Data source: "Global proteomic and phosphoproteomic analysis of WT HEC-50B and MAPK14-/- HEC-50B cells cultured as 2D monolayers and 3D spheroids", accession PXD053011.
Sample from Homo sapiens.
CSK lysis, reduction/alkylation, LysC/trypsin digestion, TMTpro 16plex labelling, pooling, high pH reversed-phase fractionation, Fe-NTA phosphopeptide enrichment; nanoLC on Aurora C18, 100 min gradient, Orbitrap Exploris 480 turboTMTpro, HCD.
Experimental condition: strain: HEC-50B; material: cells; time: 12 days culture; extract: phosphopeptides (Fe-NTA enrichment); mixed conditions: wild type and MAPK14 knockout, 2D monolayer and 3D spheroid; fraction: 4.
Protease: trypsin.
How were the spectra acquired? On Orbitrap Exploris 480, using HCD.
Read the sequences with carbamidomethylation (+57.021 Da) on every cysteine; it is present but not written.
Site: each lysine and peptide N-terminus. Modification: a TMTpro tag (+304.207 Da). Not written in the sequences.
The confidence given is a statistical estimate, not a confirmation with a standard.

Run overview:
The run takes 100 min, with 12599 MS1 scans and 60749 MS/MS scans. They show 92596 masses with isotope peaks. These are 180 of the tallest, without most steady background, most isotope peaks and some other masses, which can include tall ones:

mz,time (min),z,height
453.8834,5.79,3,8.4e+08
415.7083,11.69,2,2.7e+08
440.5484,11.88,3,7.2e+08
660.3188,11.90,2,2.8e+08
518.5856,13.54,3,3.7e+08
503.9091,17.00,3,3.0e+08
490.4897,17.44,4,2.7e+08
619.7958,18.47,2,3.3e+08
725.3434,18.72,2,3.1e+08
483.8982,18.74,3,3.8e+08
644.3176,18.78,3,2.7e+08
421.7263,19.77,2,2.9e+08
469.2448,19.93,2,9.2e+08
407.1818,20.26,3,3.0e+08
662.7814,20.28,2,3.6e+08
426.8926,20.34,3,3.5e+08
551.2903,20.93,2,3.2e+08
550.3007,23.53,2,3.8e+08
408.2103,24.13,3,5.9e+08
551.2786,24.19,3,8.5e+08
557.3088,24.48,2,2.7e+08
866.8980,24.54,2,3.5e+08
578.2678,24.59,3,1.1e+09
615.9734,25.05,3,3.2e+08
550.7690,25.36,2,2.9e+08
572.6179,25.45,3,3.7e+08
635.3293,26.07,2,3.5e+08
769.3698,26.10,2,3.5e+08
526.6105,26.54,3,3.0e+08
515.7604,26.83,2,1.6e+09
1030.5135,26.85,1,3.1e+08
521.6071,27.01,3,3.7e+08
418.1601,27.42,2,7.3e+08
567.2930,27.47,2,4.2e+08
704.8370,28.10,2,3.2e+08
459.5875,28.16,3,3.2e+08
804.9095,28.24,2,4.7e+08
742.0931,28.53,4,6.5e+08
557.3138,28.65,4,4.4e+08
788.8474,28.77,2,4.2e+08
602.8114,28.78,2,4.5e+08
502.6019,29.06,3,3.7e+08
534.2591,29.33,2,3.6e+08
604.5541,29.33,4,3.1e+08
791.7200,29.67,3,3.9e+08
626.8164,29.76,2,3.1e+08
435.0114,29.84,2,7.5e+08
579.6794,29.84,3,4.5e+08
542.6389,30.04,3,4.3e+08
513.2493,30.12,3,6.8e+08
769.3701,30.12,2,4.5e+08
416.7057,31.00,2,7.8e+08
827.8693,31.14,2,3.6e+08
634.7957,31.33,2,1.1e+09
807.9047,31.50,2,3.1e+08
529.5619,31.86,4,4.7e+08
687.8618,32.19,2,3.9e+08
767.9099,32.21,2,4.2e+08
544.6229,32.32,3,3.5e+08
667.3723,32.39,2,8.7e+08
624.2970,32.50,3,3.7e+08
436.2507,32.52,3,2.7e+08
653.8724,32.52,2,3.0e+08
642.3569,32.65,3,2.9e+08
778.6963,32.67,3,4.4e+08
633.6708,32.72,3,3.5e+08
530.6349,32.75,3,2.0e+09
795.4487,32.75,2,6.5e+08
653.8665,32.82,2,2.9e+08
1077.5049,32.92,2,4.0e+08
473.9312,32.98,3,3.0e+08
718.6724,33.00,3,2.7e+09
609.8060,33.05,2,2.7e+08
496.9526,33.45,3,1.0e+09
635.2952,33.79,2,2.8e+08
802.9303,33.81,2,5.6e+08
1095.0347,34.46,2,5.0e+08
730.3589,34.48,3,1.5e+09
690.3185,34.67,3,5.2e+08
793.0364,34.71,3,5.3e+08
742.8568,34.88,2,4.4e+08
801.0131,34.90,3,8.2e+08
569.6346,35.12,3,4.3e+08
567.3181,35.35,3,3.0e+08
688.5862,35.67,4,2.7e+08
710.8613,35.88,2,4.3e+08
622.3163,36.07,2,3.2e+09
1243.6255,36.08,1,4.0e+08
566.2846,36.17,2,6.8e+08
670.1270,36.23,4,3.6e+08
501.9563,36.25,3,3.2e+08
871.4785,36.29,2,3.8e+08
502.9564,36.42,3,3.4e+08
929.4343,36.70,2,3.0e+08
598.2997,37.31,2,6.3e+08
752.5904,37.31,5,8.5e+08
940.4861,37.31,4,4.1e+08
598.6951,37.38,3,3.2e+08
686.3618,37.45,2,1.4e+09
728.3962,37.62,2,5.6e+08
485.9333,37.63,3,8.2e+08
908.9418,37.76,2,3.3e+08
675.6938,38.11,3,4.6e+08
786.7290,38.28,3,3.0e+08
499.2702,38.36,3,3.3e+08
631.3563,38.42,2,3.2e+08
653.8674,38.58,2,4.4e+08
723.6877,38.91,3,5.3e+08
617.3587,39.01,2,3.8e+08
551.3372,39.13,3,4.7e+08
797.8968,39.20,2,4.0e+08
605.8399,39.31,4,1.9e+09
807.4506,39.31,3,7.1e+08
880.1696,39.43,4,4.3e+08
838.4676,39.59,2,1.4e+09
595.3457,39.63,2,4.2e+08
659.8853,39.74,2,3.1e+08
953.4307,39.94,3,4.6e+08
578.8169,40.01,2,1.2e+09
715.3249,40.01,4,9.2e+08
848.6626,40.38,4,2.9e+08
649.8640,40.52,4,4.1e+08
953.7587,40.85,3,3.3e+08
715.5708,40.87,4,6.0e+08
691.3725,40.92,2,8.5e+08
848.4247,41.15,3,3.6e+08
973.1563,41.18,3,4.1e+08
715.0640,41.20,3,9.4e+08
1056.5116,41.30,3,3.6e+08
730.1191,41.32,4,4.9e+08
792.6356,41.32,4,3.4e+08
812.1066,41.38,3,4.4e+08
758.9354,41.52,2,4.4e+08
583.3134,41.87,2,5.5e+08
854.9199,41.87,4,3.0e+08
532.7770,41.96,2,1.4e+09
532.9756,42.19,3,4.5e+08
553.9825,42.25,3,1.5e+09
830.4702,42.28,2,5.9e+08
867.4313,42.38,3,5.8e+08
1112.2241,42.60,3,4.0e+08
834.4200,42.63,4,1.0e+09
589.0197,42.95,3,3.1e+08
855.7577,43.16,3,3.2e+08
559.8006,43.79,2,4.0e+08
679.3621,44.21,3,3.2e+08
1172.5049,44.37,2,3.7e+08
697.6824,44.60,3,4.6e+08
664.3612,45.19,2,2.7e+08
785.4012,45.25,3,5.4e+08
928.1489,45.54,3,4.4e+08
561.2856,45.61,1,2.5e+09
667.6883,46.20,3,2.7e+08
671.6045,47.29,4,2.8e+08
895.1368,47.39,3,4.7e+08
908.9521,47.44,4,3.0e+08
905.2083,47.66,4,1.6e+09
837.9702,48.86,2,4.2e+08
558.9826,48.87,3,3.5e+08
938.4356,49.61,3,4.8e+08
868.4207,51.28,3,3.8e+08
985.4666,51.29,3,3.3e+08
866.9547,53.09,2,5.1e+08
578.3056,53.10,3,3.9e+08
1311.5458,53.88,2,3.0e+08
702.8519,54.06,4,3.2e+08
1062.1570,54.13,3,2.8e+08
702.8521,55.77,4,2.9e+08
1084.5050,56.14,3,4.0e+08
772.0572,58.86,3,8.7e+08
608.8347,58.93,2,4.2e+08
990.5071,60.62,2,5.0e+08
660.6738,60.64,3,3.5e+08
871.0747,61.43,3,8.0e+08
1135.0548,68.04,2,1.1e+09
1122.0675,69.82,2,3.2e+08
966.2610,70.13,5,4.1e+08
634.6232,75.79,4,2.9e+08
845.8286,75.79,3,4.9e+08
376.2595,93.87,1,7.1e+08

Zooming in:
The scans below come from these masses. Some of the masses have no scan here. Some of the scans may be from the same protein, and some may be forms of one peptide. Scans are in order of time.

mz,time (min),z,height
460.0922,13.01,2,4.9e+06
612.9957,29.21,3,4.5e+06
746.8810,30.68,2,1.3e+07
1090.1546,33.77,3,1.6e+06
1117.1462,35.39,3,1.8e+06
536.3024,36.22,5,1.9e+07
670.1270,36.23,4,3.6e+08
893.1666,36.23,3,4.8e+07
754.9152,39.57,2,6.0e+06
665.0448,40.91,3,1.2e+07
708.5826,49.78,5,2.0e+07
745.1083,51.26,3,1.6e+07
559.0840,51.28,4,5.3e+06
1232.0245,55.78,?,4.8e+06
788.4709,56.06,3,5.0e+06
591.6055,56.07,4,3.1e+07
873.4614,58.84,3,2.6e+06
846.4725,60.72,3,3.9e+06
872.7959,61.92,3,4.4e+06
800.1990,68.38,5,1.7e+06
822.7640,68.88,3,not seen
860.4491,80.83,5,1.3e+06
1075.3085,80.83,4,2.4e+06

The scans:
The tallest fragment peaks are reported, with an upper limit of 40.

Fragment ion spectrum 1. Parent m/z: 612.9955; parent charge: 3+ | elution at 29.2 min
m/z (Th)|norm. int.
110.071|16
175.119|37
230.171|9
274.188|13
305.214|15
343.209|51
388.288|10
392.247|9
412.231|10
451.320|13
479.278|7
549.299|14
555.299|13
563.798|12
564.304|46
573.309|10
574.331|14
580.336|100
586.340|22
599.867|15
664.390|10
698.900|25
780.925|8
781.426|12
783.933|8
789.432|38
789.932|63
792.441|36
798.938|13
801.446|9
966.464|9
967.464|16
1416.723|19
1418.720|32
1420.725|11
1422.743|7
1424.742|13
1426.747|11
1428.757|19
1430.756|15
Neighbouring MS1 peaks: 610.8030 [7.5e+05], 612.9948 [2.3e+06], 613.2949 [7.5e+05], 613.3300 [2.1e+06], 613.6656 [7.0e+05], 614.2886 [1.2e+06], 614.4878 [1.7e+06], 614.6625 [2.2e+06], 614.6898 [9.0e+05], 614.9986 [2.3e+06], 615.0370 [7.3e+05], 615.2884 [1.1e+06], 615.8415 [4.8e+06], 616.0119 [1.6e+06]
Assigned peaks: 175.119: y1, 343.209: y3, 392.247: b1, 479.278: b2, 599.867: b6^2, 664.390: b7^2, 412.231: y4-H3PO4, 698.900: b8-H3PO4^2, 580.336: p-H3PO4^3, 305.214: intact tag
Leading candidate: SSVSTKES(ph)PAR
Reliability: almost certain
Alternative assignments: n/a
Source protein: Treacle protein (TCOF1, Q13428)

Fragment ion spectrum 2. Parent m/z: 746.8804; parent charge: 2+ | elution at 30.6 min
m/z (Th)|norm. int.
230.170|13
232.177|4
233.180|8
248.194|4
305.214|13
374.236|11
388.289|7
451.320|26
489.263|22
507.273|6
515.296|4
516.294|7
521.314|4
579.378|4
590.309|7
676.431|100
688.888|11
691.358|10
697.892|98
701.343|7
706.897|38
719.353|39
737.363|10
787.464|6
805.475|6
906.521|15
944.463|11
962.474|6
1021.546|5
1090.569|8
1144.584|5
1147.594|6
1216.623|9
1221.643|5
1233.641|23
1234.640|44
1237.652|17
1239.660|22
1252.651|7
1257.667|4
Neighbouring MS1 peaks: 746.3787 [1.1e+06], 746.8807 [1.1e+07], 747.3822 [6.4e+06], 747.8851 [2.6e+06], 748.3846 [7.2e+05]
Assigned peaks: 451.320: y1, 579.378: y2, 676.431: y3, 805.475: y4, 906.521: y5, 1021.546: y6, 787.464: y4-H2O, 489.263: b2-H3PO4, 590.309: b3-H3PO4, 719.353: b4-H3PO4, 944.463: b6-H3PO4, 697.892: p-H3PO4^2, 305.214: intact tag
Leading candidate: S(ph)DTEPQK
Reliability: almost certain
Alternative assignments: n/a
Source protein: EH domain-binding protein 1 (EHBP1, Q8NDI1)

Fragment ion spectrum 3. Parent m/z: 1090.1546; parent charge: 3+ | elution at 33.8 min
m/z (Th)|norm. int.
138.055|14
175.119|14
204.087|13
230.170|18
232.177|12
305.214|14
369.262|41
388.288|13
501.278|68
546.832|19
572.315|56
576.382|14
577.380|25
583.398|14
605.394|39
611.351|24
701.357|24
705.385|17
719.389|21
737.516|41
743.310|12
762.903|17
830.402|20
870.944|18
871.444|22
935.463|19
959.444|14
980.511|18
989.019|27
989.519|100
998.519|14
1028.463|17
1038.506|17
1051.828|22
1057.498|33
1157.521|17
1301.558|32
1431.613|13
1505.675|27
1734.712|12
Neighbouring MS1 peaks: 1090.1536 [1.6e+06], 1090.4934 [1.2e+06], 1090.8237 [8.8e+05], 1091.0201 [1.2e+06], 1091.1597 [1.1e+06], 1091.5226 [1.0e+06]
Assigned peaks: 175.119: y1, 501.278: y5, 572.315: y6, 701.357: y7, 830.402: y8, 959.444: y9, 737.516: b1, 369.262: b1^2, 546.832: b4^2, 611.351: b5^2, 719.389: b7^2, 762.903: b8^2, 870.944: b10^2, 935.463: b11^2, 1028.463: y10-H3PO4, 1301.558: y13-H3PO4, 1057.498: p-H3PO4^3, 305.214: intact tag, 871.444: b10^2+i
Leading candidate: KPEEESESSEEGSES(ph)EEEAPAGTR
Reliability: almost certain
Alternative assignments: n/a
Source protein: Treacle protein (TCOF1, Q13428)

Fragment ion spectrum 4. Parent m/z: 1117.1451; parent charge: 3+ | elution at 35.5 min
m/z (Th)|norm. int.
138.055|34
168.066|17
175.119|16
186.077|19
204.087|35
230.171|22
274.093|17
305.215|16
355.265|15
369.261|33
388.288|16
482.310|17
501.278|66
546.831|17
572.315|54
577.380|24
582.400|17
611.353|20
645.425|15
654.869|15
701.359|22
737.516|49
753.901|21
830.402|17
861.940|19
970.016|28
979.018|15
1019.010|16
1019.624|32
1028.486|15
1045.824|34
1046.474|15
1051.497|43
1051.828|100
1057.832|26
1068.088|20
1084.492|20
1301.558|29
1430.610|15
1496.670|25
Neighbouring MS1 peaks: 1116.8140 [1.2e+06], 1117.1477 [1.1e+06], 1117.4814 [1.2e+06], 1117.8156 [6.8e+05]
Assigned peaks: 175.119: y1, 501.278: y5, 572.315: y6, 701.359: y7, 830.402: y8, 1046.474: y10, 737.516: b1, 369.261: b1^2, 482.310: b3^2, 546.831: b4^2, 611.353: b5^2, 654.869: b6^2, 1301.558: y13-H3PO4, 1430.610: y14-H3PO4, 753.901: b8-H3PO4^2, 861.940: b10-H3PO4^2, 305.215: intact tag
Leading candidate: KPEEESES(ph)SEEGS(ph)ESEEEAPAGTR isolated at M+1
Reliability: more likely than not
Alternative assignments: KPEEESESS(ph)EEGS(ph)ESEEEAPAGTR isolated at M+1 [less likely]; KPEEES(ph)ESSEEGS(ph)ESEEEAPAGTR isolated at M+1 [less likely]
Source protein: Treacle protein (TCOF1, Q13428)

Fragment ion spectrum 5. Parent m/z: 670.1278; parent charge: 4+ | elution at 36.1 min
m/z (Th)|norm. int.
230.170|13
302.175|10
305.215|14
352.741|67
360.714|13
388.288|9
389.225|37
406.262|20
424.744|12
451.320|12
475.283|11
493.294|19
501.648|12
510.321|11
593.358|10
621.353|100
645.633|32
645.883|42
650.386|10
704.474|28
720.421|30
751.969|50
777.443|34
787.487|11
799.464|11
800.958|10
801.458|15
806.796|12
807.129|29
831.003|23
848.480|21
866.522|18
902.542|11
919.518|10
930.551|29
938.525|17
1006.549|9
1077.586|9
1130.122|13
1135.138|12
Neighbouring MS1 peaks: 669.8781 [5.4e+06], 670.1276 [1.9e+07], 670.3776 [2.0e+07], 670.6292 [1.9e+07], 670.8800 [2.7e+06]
Assigned peaks: 451.320: y1, 704.474: y3, 352.741: y3^2, 800.958: y8^2, 406.262: b1, 493.294: b2, 621.353: b3, 720.421: b4, 777.443: b5, 848.480: b6, 919.518: b7, 1006.549: b8, 1077.586: b9, 902.542: y5-H3PO4, 751.969: y8-H3PO4^2, 787.487: y9-H3PO4^2, 831.003: y10-H3PO4^2, 866.522: y11-H3PO4^2, 930.551: y13-H3PO4^2, 475.283: b2-H2O, 938.525: b14-H3PO4^2, 593.358: a3, 645.633: p-H3PO4^4, 305.215: intact tag, 645.883: p-H3PO4^4+i, 801.458: y8^2+i
Leading candidate: TSQVGAASAPAKES(ph)PRK
Reliability: almost certain
Alternative assignments: n/a
Source protein: Treacle protein (TCOF1, Q13428)

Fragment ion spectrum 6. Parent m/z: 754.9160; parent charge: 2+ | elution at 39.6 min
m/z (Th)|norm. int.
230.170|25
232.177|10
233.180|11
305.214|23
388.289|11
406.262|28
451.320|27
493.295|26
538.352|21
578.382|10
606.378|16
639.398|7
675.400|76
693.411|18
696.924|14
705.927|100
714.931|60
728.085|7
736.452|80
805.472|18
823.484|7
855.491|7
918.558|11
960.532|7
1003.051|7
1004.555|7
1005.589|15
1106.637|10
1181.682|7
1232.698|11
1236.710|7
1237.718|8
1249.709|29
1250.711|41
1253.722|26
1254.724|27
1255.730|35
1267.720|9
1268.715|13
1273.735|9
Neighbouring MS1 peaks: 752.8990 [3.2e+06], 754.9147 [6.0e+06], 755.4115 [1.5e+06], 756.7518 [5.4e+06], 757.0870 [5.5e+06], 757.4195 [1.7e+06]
Assigned peaks: 451.320: y1, 538.352: y2, 639.398: y3, 736.452: y4, 406.262: b1, 493.295: b2, 606.378: b3, 805.472: y5-H3PO4, 918.558: y6-H3PO4, 1005.589: y7-H3PO4, 675.400: b4-H3PO4, 960.532: b7-H3PO4, 578.382: a3, 705.927: p-H3PO4^2, 305.214: intact tag
Leading candidate: TSLS(ph)PTSK
Reliability: almost certain
Alternative assignments: n/a
Source protein: EH domain-binding protein 1 (EHBP1, Q8NDI1)

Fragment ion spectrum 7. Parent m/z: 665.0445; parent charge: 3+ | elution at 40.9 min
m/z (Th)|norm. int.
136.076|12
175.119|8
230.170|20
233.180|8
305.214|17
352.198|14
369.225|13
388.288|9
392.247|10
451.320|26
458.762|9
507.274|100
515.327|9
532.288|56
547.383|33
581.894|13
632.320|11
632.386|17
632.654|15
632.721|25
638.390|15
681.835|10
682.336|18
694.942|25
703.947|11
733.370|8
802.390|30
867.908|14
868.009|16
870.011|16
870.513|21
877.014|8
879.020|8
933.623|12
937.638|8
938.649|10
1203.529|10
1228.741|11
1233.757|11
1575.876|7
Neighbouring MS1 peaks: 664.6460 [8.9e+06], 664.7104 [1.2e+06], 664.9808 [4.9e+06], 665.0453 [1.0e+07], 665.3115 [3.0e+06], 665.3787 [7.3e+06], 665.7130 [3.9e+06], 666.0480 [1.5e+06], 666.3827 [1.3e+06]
Assigned peaks: 451.320: y1, 547.383: y4^2, 392.247: b1, 507.274: b2, 733.370: b4, 581.894: y5-H3PO4^2, 694.942: y7-H3PO4^2, 802.390: b5-H3PO4, 632.386: p-H3PO4^3, 305.214: intact tag, 632.721: p-H3PO4^3+i
Leading candidate: SDPES(ph)PIKK
Reliability: almost certain
Alternative assignments: n/a
Source protein: EH domain-binding protein 1 (EHBP1, Q8NDI1)

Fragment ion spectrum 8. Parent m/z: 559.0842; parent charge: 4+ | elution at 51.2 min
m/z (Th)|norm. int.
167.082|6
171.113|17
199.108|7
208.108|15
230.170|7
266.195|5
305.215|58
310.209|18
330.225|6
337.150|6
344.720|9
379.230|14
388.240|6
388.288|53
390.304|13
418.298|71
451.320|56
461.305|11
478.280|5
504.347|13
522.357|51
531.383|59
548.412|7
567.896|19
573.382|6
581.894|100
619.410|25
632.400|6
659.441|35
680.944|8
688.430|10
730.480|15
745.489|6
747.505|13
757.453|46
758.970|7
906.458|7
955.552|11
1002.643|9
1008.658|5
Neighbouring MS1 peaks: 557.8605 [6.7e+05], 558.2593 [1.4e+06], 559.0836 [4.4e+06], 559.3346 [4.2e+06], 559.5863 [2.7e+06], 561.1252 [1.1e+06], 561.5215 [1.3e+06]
Assigned peaks: 451.320: y1, 522.357: y2, 619.410: y3, 310.209: y3^2, 418.298: b1, 531.383: b2, 659.441: b3, 730.480: b4, 581.894: b5^2, 680.944: b7^2, 504.347: y2-H2O, 688.430: y4-H3PO4, 344.720: y4-H3PO4^2, 388.240: y5-H3PO4^2, 573.382: b5-NH3^2, 758.970: b9-H3PO4^2, 390.304: a1, 171.113: PT-CO internal, 199.108: PT internal, 745.489: LQAK internal, 305.215: intact tag
Leading candidate: ILQAKPTSS(ph)PAK
Reliability: highly likely
Alternative assignments: n/a
Source protein: Treacle protein (TCOF1, Q13428)

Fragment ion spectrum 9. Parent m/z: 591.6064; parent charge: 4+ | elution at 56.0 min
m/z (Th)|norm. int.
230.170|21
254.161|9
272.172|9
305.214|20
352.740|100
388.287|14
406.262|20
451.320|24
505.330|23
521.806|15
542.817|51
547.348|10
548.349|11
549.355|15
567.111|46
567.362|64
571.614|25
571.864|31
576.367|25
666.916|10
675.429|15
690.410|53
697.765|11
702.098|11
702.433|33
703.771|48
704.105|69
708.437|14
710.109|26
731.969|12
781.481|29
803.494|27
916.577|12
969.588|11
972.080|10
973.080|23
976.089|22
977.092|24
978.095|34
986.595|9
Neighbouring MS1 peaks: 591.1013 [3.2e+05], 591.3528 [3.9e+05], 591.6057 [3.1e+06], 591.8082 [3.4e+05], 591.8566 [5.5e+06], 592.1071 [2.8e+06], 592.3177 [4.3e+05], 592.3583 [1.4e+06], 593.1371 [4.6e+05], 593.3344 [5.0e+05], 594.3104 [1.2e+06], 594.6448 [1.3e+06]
Assigned peaks: 451.320: y1, 352.740: y3^2, 406.262: b1, 505.330: b2, 576.367: b3, 690.410: b4, 803.494: b5, 916.577: b6, 675.429: y7-H3PO4^2, 731.969: y8-H3PO4^2, 781.481: b10-H3PO4^2, 567.111: p-H3PO4^4, 305.214: intact tag, 567.362: p-H3PO4^4+i
Leading candidate: TVANLLSGKS(ph)PRK
Reliability: highly likely
Alternative assignments: n/a
Source protein: Treacle protein (TCOF1, Q13428)

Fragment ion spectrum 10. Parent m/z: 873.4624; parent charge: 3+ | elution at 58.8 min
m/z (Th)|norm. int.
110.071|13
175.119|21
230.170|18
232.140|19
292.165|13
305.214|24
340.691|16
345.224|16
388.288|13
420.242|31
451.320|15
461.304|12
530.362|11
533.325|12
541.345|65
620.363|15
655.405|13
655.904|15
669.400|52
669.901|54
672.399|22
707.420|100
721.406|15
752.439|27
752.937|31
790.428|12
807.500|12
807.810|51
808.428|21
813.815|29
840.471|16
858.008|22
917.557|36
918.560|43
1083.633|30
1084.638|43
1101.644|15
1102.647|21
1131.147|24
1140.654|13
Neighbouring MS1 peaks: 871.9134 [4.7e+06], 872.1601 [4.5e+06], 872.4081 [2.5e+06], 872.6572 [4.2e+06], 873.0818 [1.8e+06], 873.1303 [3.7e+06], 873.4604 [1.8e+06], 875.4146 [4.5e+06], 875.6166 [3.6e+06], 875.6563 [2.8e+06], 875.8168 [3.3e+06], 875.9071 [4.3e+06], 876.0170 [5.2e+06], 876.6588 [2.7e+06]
Assigned peaks: 175.119: y1, 232.140: y2, 345.224: y3, 541.345: y5, 420.242: b1, 533.325: b2, 620.363: b3, 721.406: b4, 669.400: b7^2, 707.420: y7-H3PO4, 917.557: y9-H3PO4, 790.428: b5-H2O, 752.439: b9-H3PO4^2, 530.362: PK internal, 305.214: intact tag, 669.901: b7^2+i, 752.937: b9-H3PO4^2+i, 918.560: y9-H3PO4+i
Leading candidate: DLSTSPKPS(ph)PIPS(ph)PVLGR isolated at M+2
Reliability: more likely than not
Alternative assignments: DLSTS(ph)PKPSPIPS(ph)PVLGR isolated at M+2 [less likely]
Source protein: EH domain-binding protein 1 (EHBP1, Q8NDI1)

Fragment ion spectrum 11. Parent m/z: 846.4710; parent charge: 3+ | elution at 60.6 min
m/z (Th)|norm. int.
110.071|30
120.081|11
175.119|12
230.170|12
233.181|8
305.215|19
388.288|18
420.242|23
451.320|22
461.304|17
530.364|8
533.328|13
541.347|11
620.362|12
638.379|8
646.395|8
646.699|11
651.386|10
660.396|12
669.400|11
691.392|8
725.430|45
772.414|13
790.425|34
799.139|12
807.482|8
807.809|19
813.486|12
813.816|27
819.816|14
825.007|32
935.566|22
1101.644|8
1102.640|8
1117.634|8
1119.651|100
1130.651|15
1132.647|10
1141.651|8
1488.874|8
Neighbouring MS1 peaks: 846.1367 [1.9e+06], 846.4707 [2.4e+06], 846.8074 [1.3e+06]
Assigned peaks: 175.119: y1, 541.347: y5, 725.430: y7, 935.566: y9, 1119.651: y11, 825.007: y13^2, 420.242: b1, 533.328: b2, 620.362: b3, 1101.644: y11-H2O, 790.425: b5-H3PO4, 660.396: b7-H3PO4^2, 813.486: p-H3PO4^3, 530.364: PK internal, 305.215: intact tag, 813.816: p-H3PO4^3+i, 1102.640: y11-H2O+i
Leading candidate: DLSTS(ph)PKPSPIPSPVLGR isolated at M+1
Reliability: highly likely
Alternative assignments: DLST(ph)SPKPSPIPSPVLGR isolated at M+1 [less likely]
Source protein: EH domain-binding protein 1 (EHBP1, Q8NDI1)

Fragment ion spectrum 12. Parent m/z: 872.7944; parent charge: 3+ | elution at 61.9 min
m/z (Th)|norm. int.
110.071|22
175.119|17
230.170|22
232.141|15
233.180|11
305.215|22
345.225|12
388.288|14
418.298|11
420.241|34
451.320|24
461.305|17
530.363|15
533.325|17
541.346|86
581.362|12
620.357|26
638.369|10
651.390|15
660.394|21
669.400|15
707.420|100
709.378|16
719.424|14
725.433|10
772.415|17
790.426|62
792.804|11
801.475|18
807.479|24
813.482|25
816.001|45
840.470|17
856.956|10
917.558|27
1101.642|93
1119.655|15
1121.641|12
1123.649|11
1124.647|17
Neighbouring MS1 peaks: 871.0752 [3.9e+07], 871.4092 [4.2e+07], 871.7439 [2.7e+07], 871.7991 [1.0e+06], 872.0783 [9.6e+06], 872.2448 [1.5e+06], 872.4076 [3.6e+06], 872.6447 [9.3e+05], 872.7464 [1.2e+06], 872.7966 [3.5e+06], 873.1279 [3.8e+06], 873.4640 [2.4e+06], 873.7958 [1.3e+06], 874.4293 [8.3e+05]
Assigned peaks: 175.119: y1, 232.141: y2, 345.225: y3, 541.346: y5, 420.241: b1, 533.325: b2, 620.357: b3, 709.378: b7^2, 707.420: y7-H3PO4, 917.558: y9-H3PO4, 1101.642: y11-H3PO4, 816.001: y13-H3PO4^2, 790.426: b5-H3PO4, 660.394: b7-H3PO4^2, 530.363: PK internal, 305.215: intact tag
Leading candidate: DLSTS(ph)PKPSPIPS(ph)PVLGR
Reliability: highly likely
Alternative assignments: DLST(ph)SPKPSPIPS(ph)PVLGR [less likely]
Source protein: EH domain-binding protein 1 (EHBP1, Q8NDI1)

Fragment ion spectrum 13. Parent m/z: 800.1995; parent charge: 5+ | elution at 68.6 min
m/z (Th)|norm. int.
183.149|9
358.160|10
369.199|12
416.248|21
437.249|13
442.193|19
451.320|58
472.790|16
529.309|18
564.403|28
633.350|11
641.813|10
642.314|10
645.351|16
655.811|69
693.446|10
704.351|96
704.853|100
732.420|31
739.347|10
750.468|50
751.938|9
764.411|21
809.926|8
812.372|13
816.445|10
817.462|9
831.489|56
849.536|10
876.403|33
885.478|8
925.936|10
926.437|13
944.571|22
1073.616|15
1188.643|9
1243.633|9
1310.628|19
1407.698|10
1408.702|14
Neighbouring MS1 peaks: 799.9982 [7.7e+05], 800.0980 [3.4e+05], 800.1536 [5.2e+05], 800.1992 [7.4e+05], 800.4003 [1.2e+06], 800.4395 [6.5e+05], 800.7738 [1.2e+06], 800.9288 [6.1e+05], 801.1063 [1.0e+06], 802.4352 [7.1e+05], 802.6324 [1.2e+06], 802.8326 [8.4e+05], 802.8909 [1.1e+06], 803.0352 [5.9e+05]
Assigned peaks: 369.199: y3, 1407.698: y13, 704.351: y13^2, 816.445: b4, 655.811: b8^2, 812.372: b11^2, 876.403: b12^2, 925.936: b13^2, 885.478: b5-H3PO4, 358.160: VEE internal, 442.193: PSEQ internal, 704.853: y13^2+i, 926.437: b13^2+i, 1408.702: y13+i
Leading candidate: ERPES(ph)PMVPSEQVVEEAVPLPPQALTTSQDGHR isolated at M+2
Reliability: highly likely
Alternative assignments: n/a
Source protein: FK506-binding protein 15 (FKBP15, Q5T1M5)

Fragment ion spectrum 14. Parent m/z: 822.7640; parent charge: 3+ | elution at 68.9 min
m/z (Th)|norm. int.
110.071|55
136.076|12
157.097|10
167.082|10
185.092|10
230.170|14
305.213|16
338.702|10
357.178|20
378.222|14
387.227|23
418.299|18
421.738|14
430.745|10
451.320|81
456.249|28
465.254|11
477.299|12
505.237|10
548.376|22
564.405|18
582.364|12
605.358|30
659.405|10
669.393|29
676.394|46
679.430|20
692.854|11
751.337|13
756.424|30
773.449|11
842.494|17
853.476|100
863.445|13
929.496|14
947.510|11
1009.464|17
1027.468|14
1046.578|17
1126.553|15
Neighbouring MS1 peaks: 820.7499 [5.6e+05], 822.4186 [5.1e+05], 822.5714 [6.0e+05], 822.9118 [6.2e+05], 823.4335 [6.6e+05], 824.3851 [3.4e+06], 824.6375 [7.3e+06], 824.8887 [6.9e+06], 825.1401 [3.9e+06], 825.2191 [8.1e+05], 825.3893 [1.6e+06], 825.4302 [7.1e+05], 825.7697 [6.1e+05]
Assigned peaks: 451.320: y1, 582.364: y2, 669.393: y3, 756.424: y4, 853.476: y5, 418.299: b1, 659.405: b4-H3PO4, 773.449: b5-H3PO4, 947.510: b7-H3PO4, 1027.468: b7-H2O, 1046.578: b8-H3PO4, 1126.553: b8-H2O, 157.097: PS-CO internal, 167.082: PS-H2O internal, 185.092: PS internal, 357.178: LGAD internal, 305.213: intact tag
Leading candidate: LAS(ph)TNSSVLGADLPSSMK
Reliability: about even
Alternative assignments: LAST(ph)NSSVLGADLPSSMK [about even]
Source protein: Treacle protein (TCOF1, Q13428)

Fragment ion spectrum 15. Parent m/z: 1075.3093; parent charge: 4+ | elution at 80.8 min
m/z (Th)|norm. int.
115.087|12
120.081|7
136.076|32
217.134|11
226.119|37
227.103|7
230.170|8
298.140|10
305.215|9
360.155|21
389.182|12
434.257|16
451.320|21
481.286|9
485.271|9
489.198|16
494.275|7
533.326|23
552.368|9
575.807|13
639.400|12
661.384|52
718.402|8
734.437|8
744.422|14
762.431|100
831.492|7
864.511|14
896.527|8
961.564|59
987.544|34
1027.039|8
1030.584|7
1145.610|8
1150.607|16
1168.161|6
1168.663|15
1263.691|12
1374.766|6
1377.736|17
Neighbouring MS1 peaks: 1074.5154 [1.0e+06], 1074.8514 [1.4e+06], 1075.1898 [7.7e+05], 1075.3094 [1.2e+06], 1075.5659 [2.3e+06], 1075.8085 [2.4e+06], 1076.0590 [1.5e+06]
Assigned peaks: 451.320: y1, 552.368: y2, 639.400: y3, 864.511: y5, 961.564: y6, 481.286: y6^2, 434.257: b1, 533.326: b2, 661.384: b3, 762.431: b4, 987.544: b6, 1150.607: b7, 1263.691: b8, 1377.736: b9, 1030.584: y7-H3PO4, 1145.610: y8-H3PO4, 896.527: y11-H3PO4^2, 1168.161: y16-H3PO4^2, 744.422: b4-H2O, 734.437: a4, 226.119: PQ internal, 227.103: EP internal, 298.140: PEA internal, 360.155: PFD internal, 389.182: PQY internal, 489.198: PFDE internal, 120.081: imm(F), 136.076: imm(Y), 305.215: intact tag, 1168.663: y16-H3PO4^2+i
Leading candidate: EVQTPQYLNPFDEPEAFVTIKDS(ph)PPQSTK
Reliability: almost certain
Alternative assignments: n/a
Source protein: EH domain-binding protein 1 (EHBP1, Q8NDI1)

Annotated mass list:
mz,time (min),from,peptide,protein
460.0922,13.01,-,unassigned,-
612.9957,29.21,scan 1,SSVSTKES(ph)PAR,TCOF1
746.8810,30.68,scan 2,S(ph)DTEPQK,EHBP1
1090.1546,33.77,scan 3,KPEEESESSEEGSES(ph)EEEAPAGTR,TCOF1
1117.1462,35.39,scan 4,KPEEESES(ph)SEEGS(ph)ESEEEAPAGTR isolated at M+1 (site uncertain),TCOF1
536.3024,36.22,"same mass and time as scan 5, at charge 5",TSQVGAASAPAKES(ph)PRK,TCOF1
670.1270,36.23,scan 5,TSQVGAASAPAKES(ph)PRK,TCOF1
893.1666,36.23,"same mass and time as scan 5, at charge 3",TSQVGAASAPAKES(ph)PRK,TCOF1
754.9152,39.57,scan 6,TSLS(ph)PTSK,EHBP1
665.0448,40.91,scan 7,SDPES(ph)PIKK,EHBP1
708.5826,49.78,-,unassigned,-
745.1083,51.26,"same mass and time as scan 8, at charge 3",ILQAKPTSS(ph)PAK,TCOF1
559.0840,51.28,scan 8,ILQAKPTSS(ph)PAK,TCOF1
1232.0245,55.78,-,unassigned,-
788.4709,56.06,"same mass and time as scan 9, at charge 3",TVANLLSGKS(ph)PRK,TCOF1
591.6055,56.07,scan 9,TVANLLSGKS(ph)PRK,TCOF1
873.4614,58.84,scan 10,DLSTSPKPS(ph)PIPS(ph)PVLGR isolated at M+2 (site uncertain),EHBP1
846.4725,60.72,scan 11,DLSTS(ph)PKPSPIPSPVLGR isolated at M+1 (site uncertain),EHBP1
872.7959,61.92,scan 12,DLSTS(ph)PKPSPIPS(ph)PVLGR (site uncertain),EHBP1
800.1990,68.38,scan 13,ERPES(ph)PMVPSEQVVEEAVPLPPQALTTSQDGHR isolated at M+2,FKBP15
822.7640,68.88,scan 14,LAS(ph)TNSSVLGADLPSSMK (site uncertain),TCOF1
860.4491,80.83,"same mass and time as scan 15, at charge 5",EVQTPQYLNPFDEPEAFVTIKDS(ph)PPQSTK,EHBP1
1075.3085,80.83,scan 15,EVQTPQYLNPFDEPEAFVTIKDS(ph)PPQSTK,EHBP1

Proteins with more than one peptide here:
- Scans 1, 3, 4, 5, 8, 9 and 14: 6 peptides of Treacle protein (TCOF1, Q13428). These scans cover residues 105-122, 147-159, 226-236, 265-288, 368-384 and 575-586 of its 1488 residues.
- Scans 2, 6, 7, 10, 11, 12 and 15: 5 peptides of EH domain-binding protein 1 (EHBP1, Q8NDI1). These scans cover residues 313-341, 424-441, 649-655 and 747-763 of its 1231 residues.